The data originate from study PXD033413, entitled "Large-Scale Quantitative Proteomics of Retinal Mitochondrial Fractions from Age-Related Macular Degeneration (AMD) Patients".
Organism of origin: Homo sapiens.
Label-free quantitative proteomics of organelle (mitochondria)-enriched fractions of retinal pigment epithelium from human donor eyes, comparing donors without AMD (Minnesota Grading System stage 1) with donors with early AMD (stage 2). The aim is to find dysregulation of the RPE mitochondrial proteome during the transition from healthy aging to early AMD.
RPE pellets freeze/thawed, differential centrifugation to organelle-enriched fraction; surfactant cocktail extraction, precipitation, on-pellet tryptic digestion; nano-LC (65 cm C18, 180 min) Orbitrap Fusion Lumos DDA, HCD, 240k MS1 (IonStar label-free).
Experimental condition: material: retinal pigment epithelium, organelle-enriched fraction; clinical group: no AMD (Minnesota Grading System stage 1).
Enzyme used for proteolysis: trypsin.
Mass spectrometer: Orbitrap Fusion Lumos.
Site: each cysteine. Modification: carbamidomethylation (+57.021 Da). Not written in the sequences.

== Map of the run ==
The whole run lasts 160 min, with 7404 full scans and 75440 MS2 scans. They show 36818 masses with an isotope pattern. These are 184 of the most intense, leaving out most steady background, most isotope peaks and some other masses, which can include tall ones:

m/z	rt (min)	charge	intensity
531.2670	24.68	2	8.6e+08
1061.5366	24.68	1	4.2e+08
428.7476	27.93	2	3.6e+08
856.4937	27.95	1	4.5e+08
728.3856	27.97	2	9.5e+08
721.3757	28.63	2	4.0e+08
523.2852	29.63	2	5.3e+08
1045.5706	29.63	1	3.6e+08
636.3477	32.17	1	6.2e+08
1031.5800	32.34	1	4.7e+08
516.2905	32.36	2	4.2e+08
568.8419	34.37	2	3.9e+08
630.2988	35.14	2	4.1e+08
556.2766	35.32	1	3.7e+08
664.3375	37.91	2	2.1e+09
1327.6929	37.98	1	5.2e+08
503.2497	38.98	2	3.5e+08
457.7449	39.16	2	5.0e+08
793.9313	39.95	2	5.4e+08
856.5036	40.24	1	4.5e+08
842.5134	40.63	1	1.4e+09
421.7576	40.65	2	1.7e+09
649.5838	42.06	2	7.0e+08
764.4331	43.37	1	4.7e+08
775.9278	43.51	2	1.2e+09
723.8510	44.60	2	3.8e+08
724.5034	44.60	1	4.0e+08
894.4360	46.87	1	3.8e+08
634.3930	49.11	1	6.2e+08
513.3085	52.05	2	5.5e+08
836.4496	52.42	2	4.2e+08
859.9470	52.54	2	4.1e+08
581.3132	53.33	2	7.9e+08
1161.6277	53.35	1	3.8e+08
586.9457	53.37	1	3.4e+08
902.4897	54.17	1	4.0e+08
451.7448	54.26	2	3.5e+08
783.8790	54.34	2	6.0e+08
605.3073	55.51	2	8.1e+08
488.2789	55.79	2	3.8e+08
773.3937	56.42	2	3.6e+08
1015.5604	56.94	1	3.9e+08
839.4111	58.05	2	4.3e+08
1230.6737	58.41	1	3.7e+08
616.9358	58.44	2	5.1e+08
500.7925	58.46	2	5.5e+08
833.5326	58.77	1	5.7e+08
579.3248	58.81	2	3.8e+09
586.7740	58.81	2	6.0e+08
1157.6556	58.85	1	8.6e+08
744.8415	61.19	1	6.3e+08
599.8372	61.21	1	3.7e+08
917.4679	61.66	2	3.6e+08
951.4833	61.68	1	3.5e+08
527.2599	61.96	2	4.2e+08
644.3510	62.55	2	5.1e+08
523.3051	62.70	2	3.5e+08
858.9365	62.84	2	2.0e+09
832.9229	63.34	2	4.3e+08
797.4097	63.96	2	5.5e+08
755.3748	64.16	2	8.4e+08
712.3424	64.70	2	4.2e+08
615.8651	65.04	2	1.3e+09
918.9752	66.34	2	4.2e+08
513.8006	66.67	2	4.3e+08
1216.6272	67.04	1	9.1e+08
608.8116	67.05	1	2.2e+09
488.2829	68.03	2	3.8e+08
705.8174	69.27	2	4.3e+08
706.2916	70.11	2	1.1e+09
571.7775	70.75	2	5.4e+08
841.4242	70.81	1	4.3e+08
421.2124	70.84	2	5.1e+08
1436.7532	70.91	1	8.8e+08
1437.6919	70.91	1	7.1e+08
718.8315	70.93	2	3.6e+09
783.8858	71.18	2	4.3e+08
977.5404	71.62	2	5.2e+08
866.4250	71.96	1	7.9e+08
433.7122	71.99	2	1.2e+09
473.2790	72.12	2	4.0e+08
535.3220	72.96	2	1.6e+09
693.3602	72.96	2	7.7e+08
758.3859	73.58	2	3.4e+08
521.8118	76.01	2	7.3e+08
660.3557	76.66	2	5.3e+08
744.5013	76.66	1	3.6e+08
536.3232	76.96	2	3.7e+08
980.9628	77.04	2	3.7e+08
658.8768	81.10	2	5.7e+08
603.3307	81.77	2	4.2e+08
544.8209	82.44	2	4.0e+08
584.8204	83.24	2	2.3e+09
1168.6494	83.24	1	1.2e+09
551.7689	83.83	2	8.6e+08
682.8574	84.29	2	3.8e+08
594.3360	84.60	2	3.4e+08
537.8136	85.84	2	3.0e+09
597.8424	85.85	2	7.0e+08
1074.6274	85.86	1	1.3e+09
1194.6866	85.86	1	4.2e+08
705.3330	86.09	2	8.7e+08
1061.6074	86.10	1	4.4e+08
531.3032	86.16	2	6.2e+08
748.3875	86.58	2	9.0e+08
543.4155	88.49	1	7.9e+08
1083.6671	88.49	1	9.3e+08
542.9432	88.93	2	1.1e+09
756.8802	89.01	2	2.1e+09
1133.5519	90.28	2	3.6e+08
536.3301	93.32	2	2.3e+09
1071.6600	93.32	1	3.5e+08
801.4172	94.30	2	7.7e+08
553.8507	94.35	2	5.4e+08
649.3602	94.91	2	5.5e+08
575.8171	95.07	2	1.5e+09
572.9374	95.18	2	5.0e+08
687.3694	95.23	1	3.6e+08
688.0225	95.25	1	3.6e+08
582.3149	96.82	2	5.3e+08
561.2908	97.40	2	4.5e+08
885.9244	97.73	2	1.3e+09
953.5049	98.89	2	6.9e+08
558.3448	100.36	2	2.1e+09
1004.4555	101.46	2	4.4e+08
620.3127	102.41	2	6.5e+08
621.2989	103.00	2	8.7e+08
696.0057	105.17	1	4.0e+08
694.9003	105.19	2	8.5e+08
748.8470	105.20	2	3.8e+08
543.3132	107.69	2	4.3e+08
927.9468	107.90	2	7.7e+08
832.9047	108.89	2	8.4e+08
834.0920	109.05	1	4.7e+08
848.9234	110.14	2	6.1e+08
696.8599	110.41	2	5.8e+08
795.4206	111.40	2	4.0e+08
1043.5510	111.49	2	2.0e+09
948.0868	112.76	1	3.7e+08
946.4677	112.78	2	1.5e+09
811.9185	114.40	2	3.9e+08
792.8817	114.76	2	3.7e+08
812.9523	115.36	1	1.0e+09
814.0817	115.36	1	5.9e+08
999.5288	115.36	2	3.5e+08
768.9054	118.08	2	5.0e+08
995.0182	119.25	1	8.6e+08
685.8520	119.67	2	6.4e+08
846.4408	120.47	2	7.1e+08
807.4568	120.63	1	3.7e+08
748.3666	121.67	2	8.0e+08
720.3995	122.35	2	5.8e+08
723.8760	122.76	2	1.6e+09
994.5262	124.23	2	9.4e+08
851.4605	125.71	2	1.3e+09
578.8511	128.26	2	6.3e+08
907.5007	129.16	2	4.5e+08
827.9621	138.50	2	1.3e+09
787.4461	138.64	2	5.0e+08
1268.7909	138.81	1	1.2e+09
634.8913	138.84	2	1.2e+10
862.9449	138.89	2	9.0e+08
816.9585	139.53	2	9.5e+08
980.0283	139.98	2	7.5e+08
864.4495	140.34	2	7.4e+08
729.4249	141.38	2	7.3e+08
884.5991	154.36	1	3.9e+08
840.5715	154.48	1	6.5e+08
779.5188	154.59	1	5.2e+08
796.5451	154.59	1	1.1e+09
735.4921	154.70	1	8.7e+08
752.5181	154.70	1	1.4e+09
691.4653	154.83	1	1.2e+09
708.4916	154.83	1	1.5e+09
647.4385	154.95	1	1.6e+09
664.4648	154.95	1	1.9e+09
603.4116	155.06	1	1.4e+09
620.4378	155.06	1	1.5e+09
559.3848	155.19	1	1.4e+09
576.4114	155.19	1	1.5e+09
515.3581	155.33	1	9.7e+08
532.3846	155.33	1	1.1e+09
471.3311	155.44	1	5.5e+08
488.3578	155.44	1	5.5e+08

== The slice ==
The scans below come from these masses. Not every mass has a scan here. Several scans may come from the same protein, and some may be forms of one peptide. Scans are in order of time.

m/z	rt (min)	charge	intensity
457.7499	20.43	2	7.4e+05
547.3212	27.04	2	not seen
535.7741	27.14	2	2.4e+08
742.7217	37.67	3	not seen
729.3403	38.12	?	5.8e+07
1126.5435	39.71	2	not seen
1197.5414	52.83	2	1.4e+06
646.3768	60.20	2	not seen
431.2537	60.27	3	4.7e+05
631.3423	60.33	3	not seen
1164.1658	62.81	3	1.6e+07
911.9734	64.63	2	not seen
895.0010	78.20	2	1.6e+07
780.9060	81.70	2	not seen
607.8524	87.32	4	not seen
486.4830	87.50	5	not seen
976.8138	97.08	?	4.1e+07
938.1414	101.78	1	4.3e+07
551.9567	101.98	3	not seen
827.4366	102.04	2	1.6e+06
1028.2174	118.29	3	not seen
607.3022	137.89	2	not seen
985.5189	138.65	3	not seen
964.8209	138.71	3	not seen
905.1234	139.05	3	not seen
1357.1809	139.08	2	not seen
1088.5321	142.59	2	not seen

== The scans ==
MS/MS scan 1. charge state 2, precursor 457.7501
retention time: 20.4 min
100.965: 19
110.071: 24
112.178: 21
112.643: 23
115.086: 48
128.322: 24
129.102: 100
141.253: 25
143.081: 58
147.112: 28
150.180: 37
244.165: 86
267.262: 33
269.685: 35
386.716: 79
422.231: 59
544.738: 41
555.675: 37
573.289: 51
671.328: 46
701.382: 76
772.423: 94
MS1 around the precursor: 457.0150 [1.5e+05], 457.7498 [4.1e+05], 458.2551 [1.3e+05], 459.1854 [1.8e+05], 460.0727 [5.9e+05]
Assigned peaks: [(129.10, "y1-H2O"), (772.42, "y7"), (244.17, "y2"), (386.72, "y7^2+"), (701.38, "y6"), (422.23, "y8^2+"), (143.08, "b2"), (573.29, "y5"), (115.09, "a2"), (671.33, "b7"), (147.11, "y1")]
Candidate sequences:
- AAAKEEAPK: very strong, 99%

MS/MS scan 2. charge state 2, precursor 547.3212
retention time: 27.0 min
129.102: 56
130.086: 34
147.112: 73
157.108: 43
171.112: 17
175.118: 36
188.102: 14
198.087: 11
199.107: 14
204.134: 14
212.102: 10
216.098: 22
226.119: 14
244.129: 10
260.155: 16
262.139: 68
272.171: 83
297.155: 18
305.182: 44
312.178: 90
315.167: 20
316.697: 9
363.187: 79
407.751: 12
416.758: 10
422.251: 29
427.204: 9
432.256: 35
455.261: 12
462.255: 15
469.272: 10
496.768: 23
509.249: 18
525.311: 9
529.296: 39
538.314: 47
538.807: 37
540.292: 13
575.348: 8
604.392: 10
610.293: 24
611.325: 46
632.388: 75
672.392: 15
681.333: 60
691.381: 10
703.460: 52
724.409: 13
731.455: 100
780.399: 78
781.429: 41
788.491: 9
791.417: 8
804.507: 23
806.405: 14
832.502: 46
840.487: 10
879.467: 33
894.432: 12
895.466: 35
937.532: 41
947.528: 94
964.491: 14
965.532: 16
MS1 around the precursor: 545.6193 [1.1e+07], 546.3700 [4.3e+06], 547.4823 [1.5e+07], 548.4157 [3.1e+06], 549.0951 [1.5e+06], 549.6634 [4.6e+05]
Assigned peaks: [(731.46, "b7"), (947.53, "b9"), (363.19, "y3"), (632.39, "b6"), (147.11, "y1"), (262.14, "y2"), (129.10, "y1-H2O"), (703.46, "a7"), (538.31, "p-H2O^2+"), (832.50, "b8"), (937.53, "y9"), (538.81, "p-NH3^2+"), (130.09, "y1-NH3"), (422.25, "b4"), (804.51, "a8"), (260.16, "b5^2+"), (462.26, "y4"), (672.39, "y6"), (407.75, "b8-H2O^2+"), (469.27, "y9^2+"), (416.76, "b8^2+"), (244.13, "y2-H2O"), (604.39, "a6"), (840.49, "y8"), (316.70, "b6^2+")]
Candidate sequences:
- RPPAPLVTDK: very strong, 99%
Apparently also in the isolation window: NTVVATGGYGR, 2+, precursor 547.78. Ions: y1 175.12, b2 216.10, b3 315.17, y5 509.25, y6 610.29, y7 681.33, y8 780.40, y9 879.47

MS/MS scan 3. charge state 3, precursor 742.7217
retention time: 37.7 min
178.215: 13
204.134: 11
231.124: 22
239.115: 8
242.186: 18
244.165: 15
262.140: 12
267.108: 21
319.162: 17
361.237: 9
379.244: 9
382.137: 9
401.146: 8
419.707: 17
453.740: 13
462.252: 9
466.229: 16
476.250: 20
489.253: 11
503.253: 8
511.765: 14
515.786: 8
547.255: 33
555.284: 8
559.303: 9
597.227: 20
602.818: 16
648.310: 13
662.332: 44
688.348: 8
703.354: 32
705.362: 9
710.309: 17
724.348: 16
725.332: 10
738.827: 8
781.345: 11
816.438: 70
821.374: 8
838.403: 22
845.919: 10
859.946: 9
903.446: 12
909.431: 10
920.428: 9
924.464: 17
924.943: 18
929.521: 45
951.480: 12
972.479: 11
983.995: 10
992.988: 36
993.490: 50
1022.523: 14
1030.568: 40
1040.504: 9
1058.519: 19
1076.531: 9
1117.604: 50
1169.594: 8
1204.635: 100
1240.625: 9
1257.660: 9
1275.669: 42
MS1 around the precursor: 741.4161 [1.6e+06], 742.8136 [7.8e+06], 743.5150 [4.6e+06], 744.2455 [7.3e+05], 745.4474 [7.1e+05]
Assigned peaks: [(1204.64, "y11"), (816.44, "y7"), (993.49, "y18^2+ isotope"), (1117.60, "y10"), (929.52, "y8"), (662.33, "y18^3+"), (1275.67, "y12"), (1030.57, "y9"), (992.99, "y18^2+"), (547.26, "y5"), (703.35, "y6"), (838.40, "b7"), (267.11, "int HE"), (476.25, "b8^2+"), (242.19, "b2"), (924.46, "y17^2+"), (419.71, "b7^2+"), (602.82, "y11^2+"), (511.77, "b9^2+"), (1022.52, "b9"), (262.14, "y2"), (951.48, "b8"), (984.00, "y18-H2O^2+"), (379.24, "b3"), (859.95, "y16^2+"), (361.24, "b3-H2O"), (1257.66, "y12-H2O"), (559.30, "y10^2+"), (382.14, "int HED"), (821.37, "b7-NH3"), (401.15, "int PGMD"), (503.25, "b9-NH3^2+"), (239.12, "int HE-CO"), (515.79, "y9^2+"), (555.28, "b10^2+")]
Candidate sequences:
- LKHEDTNLASSTIIRPGMDK: very strong, 99%

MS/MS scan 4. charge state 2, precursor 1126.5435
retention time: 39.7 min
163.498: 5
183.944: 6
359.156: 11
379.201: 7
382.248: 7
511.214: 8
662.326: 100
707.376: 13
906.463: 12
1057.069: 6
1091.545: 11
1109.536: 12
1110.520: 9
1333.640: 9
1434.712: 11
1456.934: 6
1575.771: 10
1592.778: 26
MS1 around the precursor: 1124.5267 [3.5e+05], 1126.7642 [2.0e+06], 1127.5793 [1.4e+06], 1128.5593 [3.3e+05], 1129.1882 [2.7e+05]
Assigned peaks: [(1592.78, "y15"), (707.38, "y6"), (906.46, "y8"), (359.16, "b3"), (1434.71, "y13"), (1091.55, "y10"), (1575.77, "y15-NH3"), (1333.64, "y12"), (379.20, "y3")]
Candidate sequences:
- TEQSTIGTTNQGQAQTNLTMK: strong, 90%

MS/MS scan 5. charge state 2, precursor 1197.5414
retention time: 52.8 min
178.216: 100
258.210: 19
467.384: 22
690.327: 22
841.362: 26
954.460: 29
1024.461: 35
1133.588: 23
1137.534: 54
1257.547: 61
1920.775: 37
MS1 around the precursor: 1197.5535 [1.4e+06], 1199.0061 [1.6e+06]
Assigned peaks: [(1257.55, "y11"), (1137.53, "b10"), (1024.46, "b9")]
Candidate sequences:
- LQNGDLDHMIPQHCSSELDGK: weak, 60%

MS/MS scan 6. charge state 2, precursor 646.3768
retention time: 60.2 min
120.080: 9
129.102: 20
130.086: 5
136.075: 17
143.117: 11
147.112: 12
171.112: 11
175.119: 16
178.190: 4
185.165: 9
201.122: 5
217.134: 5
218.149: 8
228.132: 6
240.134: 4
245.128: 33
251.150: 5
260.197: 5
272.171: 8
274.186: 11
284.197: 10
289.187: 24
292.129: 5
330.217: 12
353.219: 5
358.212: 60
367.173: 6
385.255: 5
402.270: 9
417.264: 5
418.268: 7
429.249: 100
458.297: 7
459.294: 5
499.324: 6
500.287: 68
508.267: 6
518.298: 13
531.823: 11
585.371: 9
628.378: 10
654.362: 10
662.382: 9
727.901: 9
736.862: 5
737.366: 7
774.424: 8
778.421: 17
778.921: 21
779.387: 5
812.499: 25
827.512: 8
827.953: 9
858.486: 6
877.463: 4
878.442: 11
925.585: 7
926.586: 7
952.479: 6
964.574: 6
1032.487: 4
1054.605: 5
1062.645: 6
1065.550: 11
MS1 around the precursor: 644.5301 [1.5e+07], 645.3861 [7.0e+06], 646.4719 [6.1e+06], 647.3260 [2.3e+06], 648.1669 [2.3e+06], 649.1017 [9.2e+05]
Assigned peaks: [(812.50, "y7"), (175.12, "y1"), (531.82, "y9^2+"), (926.59, "y8 isotope"), (925.59, "y8"), (367.17, "b3"), (1062.65, "y9"), (385.26, "y3")]
Candidate sequences:
- TQHLSLQVPLR: strong, 90%

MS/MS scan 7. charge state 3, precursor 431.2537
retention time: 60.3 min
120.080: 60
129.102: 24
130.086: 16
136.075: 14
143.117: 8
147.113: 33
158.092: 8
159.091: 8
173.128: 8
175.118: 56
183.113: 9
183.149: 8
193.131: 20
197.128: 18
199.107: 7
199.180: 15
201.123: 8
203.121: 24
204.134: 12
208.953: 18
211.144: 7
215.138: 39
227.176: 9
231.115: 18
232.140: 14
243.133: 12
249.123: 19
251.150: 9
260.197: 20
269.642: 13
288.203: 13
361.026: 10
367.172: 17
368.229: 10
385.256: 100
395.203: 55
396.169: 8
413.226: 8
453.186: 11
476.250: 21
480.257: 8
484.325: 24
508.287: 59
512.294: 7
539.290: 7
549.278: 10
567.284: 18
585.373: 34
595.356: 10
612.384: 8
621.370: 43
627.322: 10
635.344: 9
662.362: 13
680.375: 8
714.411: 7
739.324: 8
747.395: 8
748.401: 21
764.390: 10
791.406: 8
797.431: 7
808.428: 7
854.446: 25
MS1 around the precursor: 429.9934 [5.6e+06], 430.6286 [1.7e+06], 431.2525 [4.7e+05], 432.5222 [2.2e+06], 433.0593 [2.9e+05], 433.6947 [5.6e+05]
Same neutral mass as scan 6, at another charge and at about the same time. Shared peaks include that scan's b3, y1 and y3.
Assigned peaks: [(385.26, "y3"), (175.12, "y1"), (484.33, "y4"), (193.13, "y3^2+"), (567.28, "b5"), (367.17, "b3"), (288.20, "y2"), (662.36, "b6-H2O"), (368.23, "y3-NH3"), (595.36, "y5-NH3"), (549.28, "b5-H2O"), (158.09, "y1-NH3"), (480.26, "b4"), (680.38, "b6"), (612.38, "y5"), (791.41, "b7-NH3"), (539.29, "a5"), (808.43, "b7")]
Candidate sequences:
- TQHLSLQVPLR: very strong, 99%

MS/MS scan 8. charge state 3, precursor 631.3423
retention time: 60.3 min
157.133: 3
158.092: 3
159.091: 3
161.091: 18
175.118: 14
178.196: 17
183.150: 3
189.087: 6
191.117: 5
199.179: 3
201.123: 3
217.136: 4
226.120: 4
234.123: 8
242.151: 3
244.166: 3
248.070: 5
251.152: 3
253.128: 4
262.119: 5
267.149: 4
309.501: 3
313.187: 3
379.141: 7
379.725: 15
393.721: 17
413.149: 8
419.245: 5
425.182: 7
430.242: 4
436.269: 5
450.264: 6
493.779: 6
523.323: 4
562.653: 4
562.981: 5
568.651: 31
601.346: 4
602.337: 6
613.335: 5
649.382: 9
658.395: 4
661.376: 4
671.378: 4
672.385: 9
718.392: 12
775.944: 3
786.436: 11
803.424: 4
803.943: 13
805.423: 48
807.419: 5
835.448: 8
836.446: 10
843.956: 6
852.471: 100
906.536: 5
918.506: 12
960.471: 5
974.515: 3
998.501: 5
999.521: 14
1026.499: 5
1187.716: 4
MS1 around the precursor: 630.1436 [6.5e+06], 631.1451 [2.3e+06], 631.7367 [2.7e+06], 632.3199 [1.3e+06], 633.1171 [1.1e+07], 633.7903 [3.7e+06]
Assigned peaks: [(852.47, "y15^2+"), (805.42, "y7"), (568.65, "y15^3+"), (161.09, "a2"), (175.12, "y1"), (803.94, "y14^2+"), (918.51, "y8"), (718.39, "y6"), (843.96, "y15-NH3^2+"), (189.09, "b2"), (419.25, "y3"), (661.38, "y5"), (226.12, "int PQ"), (201.12, "int LS"), (251.15, "int HL"), (158.09, "y1-NH3"), (974.52, "b9")]
Candidate sequences:
- STPGLRPQHLSGLEMIR: very strong, 99%

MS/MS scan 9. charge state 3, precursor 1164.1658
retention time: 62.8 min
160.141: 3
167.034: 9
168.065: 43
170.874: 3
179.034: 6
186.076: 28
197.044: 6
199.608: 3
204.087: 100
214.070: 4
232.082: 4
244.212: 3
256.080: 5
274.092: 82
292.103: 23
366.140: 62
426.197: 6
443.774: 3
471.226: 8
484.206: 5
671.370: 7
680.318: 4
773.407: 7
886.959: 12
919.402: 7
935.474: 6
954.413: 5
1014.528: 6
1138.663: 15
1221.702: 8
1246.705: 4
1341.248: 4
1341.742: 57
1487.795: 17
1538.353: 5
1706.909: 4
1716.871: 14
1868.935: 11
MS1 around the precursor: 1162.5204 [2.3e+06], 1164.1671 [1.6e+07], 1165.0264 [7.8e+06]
Assigned peaks: no assignments
Candidate sequences: unidentified

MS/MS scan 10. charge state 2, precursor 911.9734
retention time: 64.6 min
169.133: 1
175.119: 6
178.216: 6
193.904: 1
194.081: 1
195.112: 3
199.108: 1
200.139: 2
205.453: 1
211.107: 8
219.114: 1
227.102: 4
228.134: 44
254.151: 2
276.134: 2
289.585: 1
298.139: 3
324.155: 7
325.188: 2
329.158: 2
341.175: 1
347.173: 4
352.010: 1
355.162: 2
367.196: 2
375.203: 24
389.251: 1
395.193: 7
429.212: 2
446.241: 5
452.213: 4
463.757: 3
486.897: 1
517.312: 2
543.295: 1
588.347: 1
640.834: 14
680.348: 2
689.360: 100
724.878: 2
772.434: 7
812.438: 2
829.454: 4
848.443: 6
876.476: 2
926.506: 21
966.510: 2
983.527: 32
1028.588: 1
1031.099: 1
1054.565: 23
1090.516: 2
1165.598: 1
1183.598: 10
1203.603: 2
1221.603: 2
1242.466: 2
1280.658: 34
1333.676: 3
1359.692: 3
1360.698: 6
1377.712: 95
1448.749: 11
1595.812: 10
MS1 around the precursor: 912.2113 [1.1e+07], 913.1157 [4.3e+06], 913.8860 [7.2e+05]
Assigned peaks: [(689.36, "y14^2+"), (1377.71, "y14"), (228.13, "b2"), (1280.66, "y13"), (983.53, "y10"), (375.20, "b3"), (1054.57, "y11"), (926.51, "y9"), (640.83, "y13^2+"), (1448.75, "y15"), (1595.81, "y16"), (1183.60, "y12"), (211.11, "b2-NH3"), (324.16, "int PPE"), (395.19, "int APPE"), (772.43, "y7"), (1360.70, "y14-NH3"), (175.12, "y1"), (446.24, "b4"), (347.17, "int QFA"), (227.10, "int PE"), (829.45, "y8"), (452.21, "int PPEAG"), (195.11, "int PP"), (463.76, "y9^2+"), (1359.69, "y14-H2O"), (298.14, "int PEA"), (276.13, "int QF"), (517.31, "y4"), (429.21, "b4-NH3"), (355.16, "int PEAG"), (200.14, "a2"), (724.88, "y15^2+"), (1165.60, "y12-H2O"), (199.11, "int PE-CO"), (588.35, "y5"), (219.11, "int FA"), (543.30, "b5"), (389.25, "y3")]
Candidate sequences:
- VQFAPPEAGPGPSAQTIR: very strong, 99%

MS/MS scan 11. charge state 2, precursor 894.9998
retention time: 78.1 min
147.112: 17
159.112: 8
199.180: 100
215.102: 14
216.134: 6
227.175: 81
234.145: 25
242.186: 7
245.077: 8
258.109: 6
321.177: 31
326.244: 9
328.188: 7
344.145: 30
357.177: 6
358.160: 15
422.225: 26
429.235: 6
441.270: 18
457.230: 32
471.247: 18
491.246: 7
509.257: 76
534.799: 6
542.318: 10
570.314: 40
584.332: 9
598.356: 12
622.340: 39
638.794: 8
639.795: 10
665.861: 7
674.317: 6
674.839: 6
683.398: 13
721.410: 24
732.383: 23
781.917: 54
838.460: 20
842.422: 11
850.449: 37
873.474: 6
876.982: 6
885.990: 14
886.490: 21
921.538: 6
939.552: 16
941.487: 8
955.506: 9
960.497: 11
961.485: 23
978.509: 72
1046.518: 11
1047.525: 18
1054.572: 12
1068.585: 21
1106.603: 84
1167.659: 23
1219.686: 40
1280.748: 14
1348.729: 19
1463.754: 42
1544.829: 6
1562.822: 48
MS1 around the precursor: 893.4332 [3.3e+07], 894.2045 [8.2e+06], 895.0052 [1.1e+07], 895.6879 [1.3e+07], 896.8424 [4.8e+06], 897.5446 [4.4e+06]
Assigned peaks: [(199.18, "a2"), (1106.60, "y10"), (227.18, "b2"), (509.26, "y5"), (978.51, "y9"), (781.92, "y14^2+"), (1562.82, "y14"), (1463.75, "y13"), (570.31, "b5"), (1219.69, "y11"), (622.34, "y6"), (850.45, "y8"), (457.23, "int IVDE"), (321.18, "y3"), (344.15, "int VDE"), (422.23, "y4"), (234.15, "y2"), (721.41, "y7"), (961.49, "y9-NH3"), (732.38, "y13^2+"), (1167.66, "b10"), (1068.59, "b9"), (886.49, "p-NH3^2+"), (838.46, "y15^2+"), (1348.73, "y12"), (441.27, "b4"), (147.11, "y1"), (939.55, "b8"), (358.16, "int DEL"), (1280.75, "b11"), (885.99, "p-H2O^2+"), (215.10, "int VD"), (683.40, "b6"), (960.50, "y9-H2O"), (542.32, "a5"), (584.33, "b10^2+"), (326.24, "b3"), (245.08, "int DE"), (242.19, "int LK"), (491.25, "y5-H2O"), (328.19, "int IVD"), (665.86, "y12-H2O^2+"), (921.54, "b8-H2O"), (258.11, "int QE"), (429.24, "int EVIS"), (1544.83, "y14-H2O"), (216.13, "y2-H2O"), (357.18, "int QEV"), (534.80, "b9^2+")]
Candidate sequences:
- IIVDELKQEVISTSSK: very strong, 99%

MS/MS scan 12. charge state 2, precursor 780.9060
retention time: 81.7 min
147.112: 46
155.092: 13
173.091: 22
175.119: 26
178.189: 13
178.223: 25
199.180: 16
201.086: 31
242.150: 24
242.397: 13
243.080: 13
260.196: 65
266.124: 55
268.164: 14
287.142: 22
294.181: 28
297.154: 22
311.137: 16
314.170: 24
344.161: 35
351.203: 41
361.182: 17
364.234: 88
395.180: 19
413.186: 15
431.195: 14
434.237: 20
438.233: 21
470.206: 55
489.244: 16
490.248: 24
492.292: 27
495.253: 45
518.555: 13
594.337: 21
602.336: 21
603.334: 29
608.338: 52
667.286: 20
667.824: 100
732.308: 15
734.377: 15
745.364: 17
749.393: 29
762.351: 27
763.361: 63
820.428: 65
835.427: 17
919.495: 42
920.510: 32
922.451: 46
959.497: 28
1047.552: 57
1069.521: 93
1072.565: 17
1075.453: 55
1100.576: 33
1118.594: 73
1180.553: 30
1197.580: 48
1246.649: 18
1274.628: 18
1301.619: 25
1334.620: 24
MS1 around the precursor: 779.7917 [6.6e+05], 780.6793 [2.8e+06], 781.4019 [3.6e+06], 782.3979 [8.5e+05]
Assigned peaks: [(667.82, "y11^2+"), (1069.52, "y9"), (364.23, "b3"), (260.20, "y2"), (1197.58, "y10"), (147.11, "y1"), (922.45, "y8"), (1180.55, "y10-NH3"), (603.33, "y5"), (492.29, "b4"), (1301.62, "b11"), (490.25, "y4"), (835.43, "y7"), (199.18, "a2"), (734.38, "y6")]
Candidate sequences:
- LIHQFSTMIDDIK: very strong, 99%

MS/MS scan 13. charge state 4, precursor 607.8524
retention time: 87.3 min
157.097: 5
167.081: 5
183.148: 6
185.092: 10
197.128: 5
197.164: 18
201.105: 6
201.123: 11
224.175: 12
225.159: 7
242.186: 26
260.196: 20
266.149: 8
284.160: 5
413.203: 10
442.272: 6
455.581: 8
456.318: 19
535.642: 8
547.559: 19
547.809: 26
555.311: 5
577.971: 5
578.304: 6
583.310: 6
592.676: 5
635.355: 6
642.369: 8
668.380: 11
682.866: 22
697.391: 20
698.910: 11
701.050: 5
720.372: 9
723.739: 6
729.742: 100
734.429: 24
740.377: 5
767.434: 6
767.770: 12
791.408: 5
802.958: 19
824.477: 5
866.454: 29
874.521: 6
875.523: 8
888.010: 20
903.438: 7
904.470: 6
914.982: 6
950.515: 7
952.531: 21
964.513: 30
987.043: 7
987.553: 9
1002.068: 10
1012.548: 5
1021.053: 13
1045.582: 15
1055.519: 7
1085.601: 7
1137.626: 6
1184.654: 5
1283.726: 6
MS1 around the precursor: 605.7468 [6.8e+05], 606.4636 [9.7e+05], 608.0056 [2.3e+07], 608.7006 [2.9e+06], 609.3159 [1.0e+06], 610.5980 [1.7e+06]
Assigned peaks: [(729.74, "y21^3+"), (547.81, "y21^4+ isotope"), (242.19, "b2"), (734.43, "y14^2+"), (952.53, "y18^2+"), (260.20, "y2"), (697.39, "y20^3+"), (888.01, "y17^2+"), (456.32, "y4"), (802.96, "y15^2+"), (547.56, "y21^4+"), (1045.58, "y20^2+"), (767.77, "y22^3+ isotope"), (224.18, "b2-H2O"), (668.38, "y19^3+"), (698.91, "y13^2+"), (1002.07, "y19^2+"), (413.20, "int PSVE"), (185.09, "int PS"), (535.64, "y15^3+"), (266.15, "int PSV-H2O"), (642.37, "y12^2+"), (225.16, "b2-NH3"), (1085.60, "y10"), (987.04, "b19^2+"), (767.43, "y22^3+"), (442.27, "y8^2+"), (635.36, "y18^3+"), (583.31, "int PSVEGL"), (723.74, "b21^3+"), (1283.73, "y12"), (284.16, "int PSV"), (1184.65, "y11"), (157.10, "int GV"), (167.08, "int PS-H2O"), (197.13, "int VP")]
Candidate sequences:
- KLPSVEGLHAIVVSDRDGVPVIK: very strong, 99%

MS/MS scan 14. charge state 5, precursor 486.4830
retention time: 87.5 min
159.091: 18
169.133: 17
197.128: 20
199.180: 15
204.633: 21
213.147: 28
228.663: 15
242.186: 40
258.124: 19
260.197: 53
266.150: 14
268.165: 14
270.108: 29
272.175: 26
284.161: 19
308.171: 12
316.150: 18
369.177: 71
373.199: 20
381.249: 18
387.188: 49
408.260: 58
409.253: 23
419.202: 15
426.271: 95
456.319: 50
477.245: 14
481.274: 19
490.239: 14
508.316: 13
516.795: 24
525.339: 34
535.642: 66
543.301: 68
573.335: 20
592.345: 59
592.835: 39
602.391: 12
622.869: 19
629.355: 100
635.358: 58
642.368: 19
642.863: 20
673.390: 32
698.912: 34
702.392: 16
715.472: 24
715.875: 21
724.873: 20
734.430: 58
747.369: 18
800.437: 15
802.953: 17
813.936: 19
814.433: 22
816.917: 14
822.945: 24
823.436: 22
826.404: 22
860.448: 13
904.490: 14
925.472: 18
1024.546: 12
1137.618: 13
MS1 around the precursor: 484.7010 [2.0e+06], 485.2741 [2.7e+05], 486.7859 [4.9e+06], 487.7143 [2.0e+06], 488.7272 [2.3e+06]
The same neutral mass as scan 13, in a different charge state and at about the same time. The peaks in common include scan 13's y2, y4, y12^2+, y13^2+, y14^2+, y15^2+, y15^3+ and y18^3+.
Assigned peaks: [(426.27, "b4"), (369.18, "int DGVP"), (543.30, "y10^2+"), (535.64, "y15^3+"), (592.35, "y17^3+"), (408.26, "b4-H2O"), (734.43, "y14^2+"), (635.36, "y18^3+"), (260.20, "y2"), (456.32, "y4"), (242.19, "b2"), (592.84, "y11^2+"), (525.34, "b5"), (698.91, "y13^2+"), (516.80, "b10^2+"), (204.63, "b4-H2O^2+"), (197.13, "int VP"), (573.34, "b11^2+"), (642.37, "y12^2+"), (481.27, "b9^2+"), (622.87, "b12^2+"), (284.16, "int PSV"), (316.15, "int SVE"), (802.95, "y15^2+"), (169.13, "int VP-CO"), (228.66, "y4^2+"), (266.15, "int PSV-H2O"), (508.32, "b5-NH3"), (308.17, "int GLH")]
Candidate sequences:
- KLPSVEGLHAIVVSDRDGVPVIK: very strong, 99%

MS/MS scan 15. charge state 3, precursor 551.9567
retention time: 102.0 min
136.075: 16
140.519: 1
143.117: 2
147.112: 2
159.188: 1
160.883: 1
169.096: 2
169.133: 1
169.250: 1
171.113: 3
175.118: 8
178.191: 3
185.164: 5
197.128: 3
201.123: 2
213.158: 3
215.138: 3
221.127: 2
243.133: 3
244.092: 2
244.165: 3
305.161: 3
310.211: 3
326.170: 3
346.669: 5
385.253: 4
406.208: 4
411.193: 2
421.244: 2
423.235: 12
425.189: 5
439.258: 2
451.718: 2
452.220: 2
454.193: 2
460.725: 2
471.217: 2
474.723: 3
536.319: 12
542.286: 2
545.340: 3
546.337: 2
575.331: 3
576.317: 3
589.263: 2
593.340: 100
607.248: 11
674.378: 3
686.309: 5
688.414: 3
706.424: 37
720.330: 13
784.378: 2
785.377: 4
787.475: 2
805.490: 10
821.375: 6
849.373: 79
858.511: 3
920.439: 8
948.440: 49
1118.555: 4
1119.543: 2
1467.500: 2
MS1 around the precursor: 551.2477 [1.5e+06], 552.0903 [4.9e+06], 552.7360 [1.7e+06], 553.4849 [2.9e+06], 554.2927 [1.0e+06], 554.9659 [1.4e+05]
Assigned peaks: [(593.34, "y5"), (849.37, "b7"), (948.44, "b8"), (706.42, "y6"), (136.08, "imm Y"), (720.33, "b6"), (423.24, "y3"), (536.32, "y4"), (607.25, "b5"), (805.49, "y7"), (175.12, "y1"), (821.38, "a7"), (425.19, "b7^2+"), (185.16, "int VI-CO"), (406.21, "y3-NH3"), (1118.56, "b10"), (197.13, "int LT-H2O"), (171.11, "int IG"), (305.16, "y2-NH3"), (474.72, "b8^2+"), (576.32, "y5-NH3"), (575.33, "y5-H2O"), (243.13, "int LE"), (688.41, "y6-H2O"), (215.14, "int LT"), (213.16, "int VI"), (787.48, "y7-H2O"), (143.12, "int IG-CO")]
Candidate sequences:
- YGRDDLEVIGLTFR: very strong, 99%

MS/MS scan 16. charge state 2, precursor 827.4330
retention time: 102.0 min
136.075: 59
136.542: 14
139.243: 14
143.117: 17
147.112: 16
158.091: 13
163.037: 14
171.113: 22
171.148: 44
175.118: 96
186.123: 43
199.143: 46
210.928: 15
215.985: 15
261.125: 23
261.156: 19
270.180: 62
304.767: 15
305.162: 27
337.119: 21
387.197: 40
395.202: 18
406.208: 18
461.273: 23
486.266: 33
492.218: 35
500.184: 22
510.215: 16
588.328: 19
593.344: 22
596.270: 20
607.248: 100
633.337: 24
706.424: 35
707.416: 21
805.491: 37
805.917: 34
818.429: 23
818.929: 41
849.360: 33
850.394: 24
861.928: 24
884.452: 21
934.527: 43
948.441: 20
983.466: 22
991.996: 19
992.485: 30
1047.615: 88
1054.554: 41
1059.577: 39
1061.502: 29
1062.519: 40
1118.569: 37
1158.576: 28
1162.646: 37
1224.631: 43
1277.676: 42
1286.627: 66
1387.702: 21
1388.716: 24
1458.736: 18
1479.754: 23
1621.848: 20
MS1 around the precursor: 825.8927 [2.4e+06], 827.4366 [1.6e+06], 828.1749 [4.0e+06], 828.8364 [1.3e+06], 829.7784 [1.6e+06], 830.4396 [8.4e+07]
The same neutral mass as scan 15, at another charge and at about the same time. Shared peaks include that scan's b5, b7, b8, y1, y5, y6 and y7.
Assigned peaks: [(607.25, "b5"), (175.12, "y1"), (1047.62, "y9"), (270.18, "int VIG"), (136.08, "imm Y"), (934.53, "y8"), (1277.68, "y11"), (818.93, "p-NH3^2+"), (805.49, "y7"), (1162.65, "y10"), (492.22, "b4"), (706.42, "y6"), (849.36, "b7"), (305.16, "y2-NH3"), (1479.75, "b13"), (818.43, "p-H2O^2+"), (171.11, "int IG"), (593.34, "y5"), (948.44, "b8"), (406.21, "y3-NH3"), (143.12, "int IG-CO"), (158.09, "y1-NH3")]
Candidate sequences:
- YGRDDLEVIGLTFR: very strong, 99%

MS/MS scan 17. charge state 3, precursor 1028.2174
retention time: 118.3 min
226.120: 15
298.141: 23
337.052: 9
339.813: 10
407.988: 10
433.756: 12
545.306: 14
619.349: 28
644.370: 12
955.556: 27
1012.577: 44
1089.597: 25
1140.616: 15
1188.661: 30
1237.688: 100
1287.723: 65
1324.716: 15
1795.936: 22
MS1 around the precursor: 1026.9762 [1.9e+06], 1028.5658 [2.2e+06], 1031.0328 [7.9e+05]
Assigned peaks: [(1237.69, "y11"), (1287.72, "b11"), (1012.58, "y9"), (1188.66, "b10"), (619.35, "b5"), (955.56, "y8"), (1089.60, "b9"), (298.14, "int PAE"), (1795.94, "y17"), (1324.72, "y12"), (1140.62, "y10"), (226.12, "b2-H2O"), (545.31, "y4"), (644.37, "y5")]
Candidate sequences:
- KDLYVQTLQVVPAESSSPQGPLTVLQER: strong, 90%

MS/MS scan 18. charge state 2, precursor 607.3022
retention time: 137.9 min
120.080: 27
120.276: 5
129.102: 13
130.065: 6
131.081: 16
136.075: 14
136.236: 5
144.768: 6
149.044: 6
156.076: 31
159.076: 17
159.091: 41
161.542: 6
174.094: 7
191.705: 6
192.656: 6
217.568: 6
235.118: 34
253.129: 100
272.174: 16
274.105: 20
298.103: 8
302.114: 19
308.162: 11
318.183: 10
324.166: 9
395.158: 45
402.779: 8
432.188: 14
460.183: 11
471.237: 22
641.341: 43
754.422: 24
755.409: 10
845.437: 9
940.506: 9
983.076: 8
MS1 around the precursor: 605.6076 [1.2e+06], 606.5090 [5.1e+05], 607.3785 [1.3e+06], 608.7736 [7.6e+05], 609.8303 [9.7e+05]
Assigned peaks: [(253.13, "y2"), (641.34, "y6"), (159.09, "imm W"), (235.12, "y2-H2O"), (156.08, "y1"), (120.08, "imm F"), (754.42, "y7"), (471.24, "y4"), (274.11, "b3"), (302.11, "int DW"), (159.08, "b2"), (131.08, "a2"), (432.19, "a4"), (460.18, "b4"), (318.18, "int GLF"), (324.17, "y3"), (940.51, "y8")]
Candidate sequences:
- SADWLGLFAPH: very strong, 99%

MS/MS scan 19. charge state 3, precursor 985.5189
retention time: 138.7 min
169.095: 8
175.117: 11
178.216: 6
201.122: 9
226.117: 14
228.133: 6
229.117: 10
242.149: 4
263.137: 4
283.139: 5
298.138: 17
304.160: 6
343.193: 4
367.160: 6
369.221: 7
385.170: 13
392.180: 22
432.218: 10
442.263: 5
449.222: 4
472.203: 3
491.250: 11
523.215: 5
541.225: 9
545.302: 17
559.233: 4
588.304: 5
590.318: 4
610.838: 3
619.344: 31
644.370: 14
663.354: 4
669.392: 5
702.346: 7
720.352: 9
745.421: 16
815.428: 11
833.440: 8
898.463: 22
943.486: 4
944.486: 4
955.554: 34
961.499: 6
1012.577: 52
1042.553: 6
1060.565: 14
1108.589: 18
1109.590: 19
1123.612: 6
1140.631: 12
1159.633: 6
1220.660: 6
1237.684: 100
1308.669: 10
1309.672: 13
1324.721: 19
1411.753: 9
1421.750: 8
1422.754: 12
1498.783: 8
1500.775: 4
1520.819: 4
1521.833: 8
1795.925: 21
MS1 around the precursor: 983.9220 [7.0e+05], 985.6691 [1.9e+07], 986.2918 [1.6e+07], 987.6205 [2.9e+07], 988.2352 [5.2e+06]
Compared with scan 17, this peptide measures about 128.10 Da lighter. Shared peaks include that scan's y4, y5, y8, y9, y10, y11, y12 and y17. Shifted by that mass: that scan's b5 to 491.25 (b4 here), b9 to 961.50 (b8 here), b10 to 1060.57 (b9 here), b11 to 1159.63 (b10 here).
Assigned peaks: [(1237.68, "y11"), (1012.58, "y9"), (955.55, "y8"), (619.34, "y11^2+"), (898.46, "y17^2+"), (392.18, "b3"), (1795.93, "y17"), (1324.72, "y12"), (1109.59, "y21-NH3^2+"), (298.14, "int PAE"), (545.30, "y4"), (745.42, "y6"), (1060.57, "b9"), (226.12, "int PQ"), (644.37, "y5"), (385.17, "int PAES"), (1140.63, "y10"), (815.43, "b7-H2O"), (491.25, "b4"), (175.12, "y1"), (229.12, "b2"), (432.22, "y3"), (720.35, "b6"), (201.12, "a2"), (1411.75, "y13"), (833.44, "b7"), (1498.78, "y14"), (169.10, "int PA"), (702.35, "b6-H2O"), (304.16, "y2"), (1159.63, "b10"), (961.50, "b8"), (1042.55, "b9-H2O"), (1123.61, "y10-NH3"), (1220.66, "y11-NH3"), (228.13, "int VQ"), (442.26, "int VQTL"), (283.14, "int PQG"), (944.49, "b8-H2O isotope"), (943.49, "b8-H2O"), (559.23, "int PAESSS"), (263.14, "int YV"), (242.15, "int LQ"), (472.20, "int PAESS"), (610.84, "y11-NH3^2+")]
Candidate sequences:
- DLYVQTLQVVPAESSSPQGPLTVLQER: very strong, 99%

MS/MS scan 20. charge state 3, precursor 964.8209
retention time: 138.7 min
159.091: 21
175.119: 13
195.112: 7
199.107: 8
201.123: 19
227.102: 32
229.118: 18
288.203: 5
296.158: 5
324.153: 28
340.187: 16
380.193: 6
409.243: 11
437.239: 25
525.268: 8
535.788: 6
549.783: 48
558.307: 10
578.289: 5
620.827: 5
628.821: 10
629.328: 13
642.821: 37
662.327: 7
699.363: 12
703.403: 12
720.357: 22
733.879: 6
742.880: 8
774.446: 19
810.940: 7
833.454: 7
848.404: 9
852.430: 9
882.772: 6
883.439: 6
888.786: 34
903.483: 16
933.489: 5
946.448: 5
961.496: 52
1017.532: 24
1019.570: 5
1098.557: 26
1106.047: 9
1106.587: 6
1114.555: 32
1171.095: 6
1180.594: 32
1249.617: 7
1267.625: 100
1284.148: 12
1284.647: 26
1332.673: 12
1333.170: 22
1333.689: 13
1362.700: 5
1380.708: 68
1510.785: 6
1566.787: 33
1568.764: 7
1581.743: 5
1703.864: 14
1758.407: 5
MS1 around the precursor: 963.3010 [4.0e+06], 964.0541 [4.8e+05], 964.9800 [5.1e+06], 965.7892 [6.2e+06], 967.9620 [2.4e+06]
Assigned peaks: [(1267.63, "y11"), (1380.71, "y12"), (888.79, "y23^3+"), (1566.79, "y13"), (1114.56, "y19^2+"), (1180.59, "y10"), (227.10, "int EP"), (324.15, "int EPP"), (1284.65, "y22^2+ isotope"), (437.24, "int PPEL"), (1017.53, "y9"), (1333.17, "y23^2+ isotope"), (159.09, "imm W"), (774.45, "y7"), (201.12, "a2"), (229.12, "b2"), (903.48, "y8"), (340.19, "int PEL"), (175.12, "y1"), (703.40, "y6"), (1332.67, "y23^2+"), (1284.15, "y22^2+"), (1106.05, "y19-NH3^2+"), (852.43, "y14^2+"), (525.27, "int PADLQ"), (199.11, "int EP-CO"), (195.11, "int PP"), (1249.62, "y11-H2O"), (662.33, "int PADLQH"), (1171.10, "y20^2+"), (288.20, "y2"), (1362.70, "y12-H2O")]
Candidate sequences:
- VEPPELPADLQHWISYNEASSQLLR: very strong, 99%

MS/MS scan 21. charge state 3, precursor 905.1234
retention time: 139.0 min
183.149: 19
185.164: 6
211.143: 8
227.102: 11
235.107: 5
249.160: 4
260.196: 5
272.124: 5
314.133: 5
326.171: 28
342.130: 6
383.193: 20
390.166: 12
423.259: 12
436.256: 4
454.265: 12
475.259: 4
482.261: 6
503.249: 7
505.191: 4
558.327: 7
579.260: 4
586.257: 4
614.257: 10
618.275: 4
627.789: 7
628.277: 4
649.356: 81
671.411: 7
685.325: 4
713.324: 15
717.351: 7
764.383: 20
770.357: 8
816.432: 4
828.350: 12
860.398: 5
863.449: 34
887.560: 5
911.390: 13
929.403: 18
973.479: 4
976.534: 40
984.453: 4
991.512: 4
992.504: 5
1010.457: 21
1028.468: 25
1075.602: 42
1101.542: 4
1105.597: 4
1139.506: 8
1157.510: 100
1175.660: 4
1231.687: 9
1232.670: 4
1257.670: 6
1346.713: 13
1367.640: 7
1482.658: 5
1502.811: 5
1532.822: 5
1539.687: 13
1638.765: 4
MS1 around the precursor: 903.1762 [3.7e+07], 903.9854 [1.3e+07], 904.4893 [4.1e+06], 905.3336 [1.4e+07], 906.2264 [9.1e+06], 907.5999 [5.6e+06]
Assigned peaks: [(1157.51, "b10"), (649.36, "y5"), (1075.60, "y9"), (976.53, "y8"), (863.45, "y7"), (326.17, "int VEP"), (1028.47, "b9"), (1010.46, "b9-H2O"), (764.38, "y6"), (383.19, "int PIDG"), (183.15, "int PI-CO"), (929.40, "b8"), (713.32, "b6"), (1346.71, "y12"), (911.39, "b8-H2O"), (1539.69, "b14"), (423.26, "y3"), (390.17, "int PEY"), (828.35, "b7"), (227.10, "int EP"), (614.26, "b5"), (1231.69, "y11"), (770.36, "b14^2+"), (1139.51, "b10-H2O"), (211.14, "int PI"), (503.25, "int PEYL"), (1367.64, "b12"), (627.79, "b11^2+"), (342.13, "int DPE"), (482.26, "int PIDGV"), (235.11, "a2"), (260.20, "y2"), (992.50, "y18-NH3^2+"), (272.12, "int DGV"), (586.26, "a5"), (505.19, "int DPEY"), (685.33, "a6"), (579.26, "b10^2+"), (1638.77, "b15")]
Candidate sequences:
- DFVDHVDTVEPIDGVVLVDPEYLK: very strong, 99%

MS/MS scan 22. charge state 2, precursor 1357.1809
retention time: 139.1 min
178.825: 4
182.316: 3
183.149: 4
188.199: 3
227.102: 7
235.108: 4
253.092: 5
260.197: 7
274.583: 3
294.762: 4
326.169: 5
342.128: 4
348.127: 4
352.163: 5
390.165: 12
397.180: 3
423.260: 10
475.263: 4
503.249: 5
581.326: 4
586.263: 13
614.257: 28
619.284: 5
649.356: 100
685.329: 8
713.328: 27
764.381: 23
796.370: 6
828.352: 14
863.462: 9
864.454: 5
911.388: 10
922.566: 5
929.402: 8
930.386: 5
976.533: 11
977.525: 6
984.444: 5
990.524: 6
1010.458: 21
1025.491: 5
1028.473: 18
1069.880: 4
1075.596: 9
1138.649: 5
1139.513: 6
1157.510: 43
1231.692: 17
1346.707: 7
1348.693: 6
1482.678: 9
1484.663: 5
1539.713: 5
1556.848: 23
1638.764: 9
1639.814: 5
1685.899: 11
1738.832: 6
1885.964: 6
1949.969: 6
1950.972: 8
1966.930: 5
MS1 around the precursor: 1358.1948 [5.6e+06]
The same neutral mass as scan 21, at another charge and at about the same time. Shared peaks include that scan's y3, y5, y6, y7, y8, y9, y11 and y12.
Assigned peaks: [(649.36, "y5"), (1157.51, "b10"), (614.26, "b5"), (713.33, "b6"), (1556.85, "y14"), (764.38, "y6"), (1010.46, "b9-H2O"), (1028.47, "b9"), (1231.69, "y11"), (828.35, "b7"), (586.26, "a5"), (390.17, "int PEY"), (1685.90, "y15"), (976.53, "y8"), (423.26, "y3"), (911.39, "b8-H2O"), (1482.68, "b13"), (863.46, "y7"), (1075.60, "y9"), (1638.76, "b15"), (685.33, "a6"), (1950.97, "b18 isotope"), (929.40, "b8"), (1346.71, "y12"), (260.20, "y2"), (227.10, "int EP"), (1949.97, "b18"), (1139.51, "b10-H2O"), (503.25, "int PEYL"), (352.16, "int VDH"), (253.09, "int DH"), (326.17, "int VEP"), (1539.71, "b14"), (581.33, "int PIDGVV"), (342.13, "int DPE"), (235.11, "a2")]
Candidate sequences:
- DFVDHVDTVEPIDGVVLVDPEYLK: very strong, 99%

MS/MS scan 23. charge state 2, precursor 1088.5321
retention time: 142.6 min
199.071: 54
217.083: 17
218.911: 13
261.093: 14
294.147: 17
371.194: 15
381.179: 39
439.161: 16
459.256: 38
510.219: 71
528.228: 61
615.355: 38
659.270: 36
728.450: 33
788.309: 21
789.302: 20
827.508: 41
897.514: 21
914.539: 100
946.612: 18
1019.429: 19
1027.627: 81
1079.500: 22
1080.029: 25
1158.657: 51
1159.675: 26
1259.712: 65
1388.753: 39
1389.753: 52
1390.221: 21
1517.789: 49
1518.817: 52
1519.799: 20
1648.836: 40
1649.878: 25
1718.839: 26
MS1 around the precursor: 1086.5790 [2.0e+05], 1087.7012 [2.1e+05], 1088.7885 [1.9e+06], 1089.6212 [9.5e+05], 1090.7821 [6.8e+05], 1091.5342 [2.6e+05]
Assigned peaks: [(914.54, "y8"), (1027.63, "y9"), (510.22, "b5-H2O"), (1259.71, "y11"), (528.23, "b5"), (199.07, "b2"), (1389.75, "y12 isotope"), (1158.66, "y10"), (1517.79, "y13"), (827.51, "y7"), (1648.84, "y14"), (1388.75, "y12"), (381.18, "b4-H2O"), (615.36, "y5"), (459.26, "y4"), (659.27, "b6"), (788.31, "b7"), (897.51, "y8-NH3"), (294.15, "b3-H2O"), (217.08, "int SE")]
Candidate sequences:
- [Gln->pyro-Glu]-QSLSEMEETMLSVLRPSQK: very strong, 99%

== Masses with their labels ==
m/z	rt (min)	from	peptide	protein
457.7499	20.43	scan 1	AAAKEEAPK	BASP1
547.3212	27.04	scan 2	RPPAPLVTDK	RETSAT
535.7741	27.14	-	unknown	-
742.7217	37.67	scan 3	LKHEDTNLASSTIIRPGMDK	ARR3
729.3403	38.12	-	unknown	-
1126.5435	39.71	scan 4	TEQSTIGTTNQGQAQTNLTMK	BLTP1
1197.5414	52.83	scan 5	LQNGDLDHMIPQHCSSELDGK (uncertain)	SLC39A14, if the peptide is right
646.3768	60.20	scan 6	TQHLSLQVPLR	BLTP1
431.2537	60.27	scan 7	TQHLSLQVPLR	BLTP1
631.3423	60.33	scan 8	STPGLRPQHLSGLEMIR	RTCA
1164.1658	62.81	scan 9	unknown	-
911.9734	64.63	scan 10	VQFAPPEAGPGPSAQTIR	ARR3
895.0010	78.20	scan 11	IIVDELKQEVISTSSK	RACK1
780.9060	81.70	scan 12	LIHQFSTMIDDIK	BLTP1
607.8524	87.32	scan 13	KLPSVEGLHAIVVSDRDGVPVIK	LAMTOR3
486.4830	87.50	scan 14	KLPSVEGLHAIVVSDRDGVPVIK	LAMTOR3
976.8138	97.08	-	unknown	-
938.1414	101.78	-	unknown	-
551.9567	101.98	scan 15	YGRDDLEVIGLTFR	ARR3
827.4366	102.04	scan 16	YGRDDLEVIGLTFR	ARR3
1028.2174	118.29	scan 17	KDLYVQTLQVVPAESSSPQGPLTVLQER	ARR3
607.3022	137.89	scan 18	SADWLGLFAPH	NUDT19
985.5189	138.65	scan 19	DLYVQTLQVVPAESSSPQGPLTVLQER	ARR3
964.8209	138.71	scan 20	VEPPELPADLQHWISYNEASSQLLR	THEM6
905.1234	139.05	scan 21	DFVDHVDTVEPIDGVVLVDPEYLK	ARR3
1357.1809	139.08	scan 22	DFVDHVDTVEPIDGVVLVDPEYLK	ARR3
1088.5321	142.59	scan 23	[Gln->pyro-Glu]-QSLSEMEETMLSVLRPSQK	BLTP1

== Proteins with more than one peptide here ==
- Scans 3, 10, 15, 16, 17, 19, 21 and 22: 6 peptides of Arrestin-C (ARR3, P36575). These scans cover residues 22-45, 59-100, 168-185 and 290-309 of its 388 residues.
- Scans 4, 6, 7, 12 and 23: 4 peptides of Bridge-like lipid transfer protein family member 1 (BLTP1, Q2LD37). These scans cover residues 678-696, 1215-1225, 1691-1711 and 2574-2586 of its 5005 residues.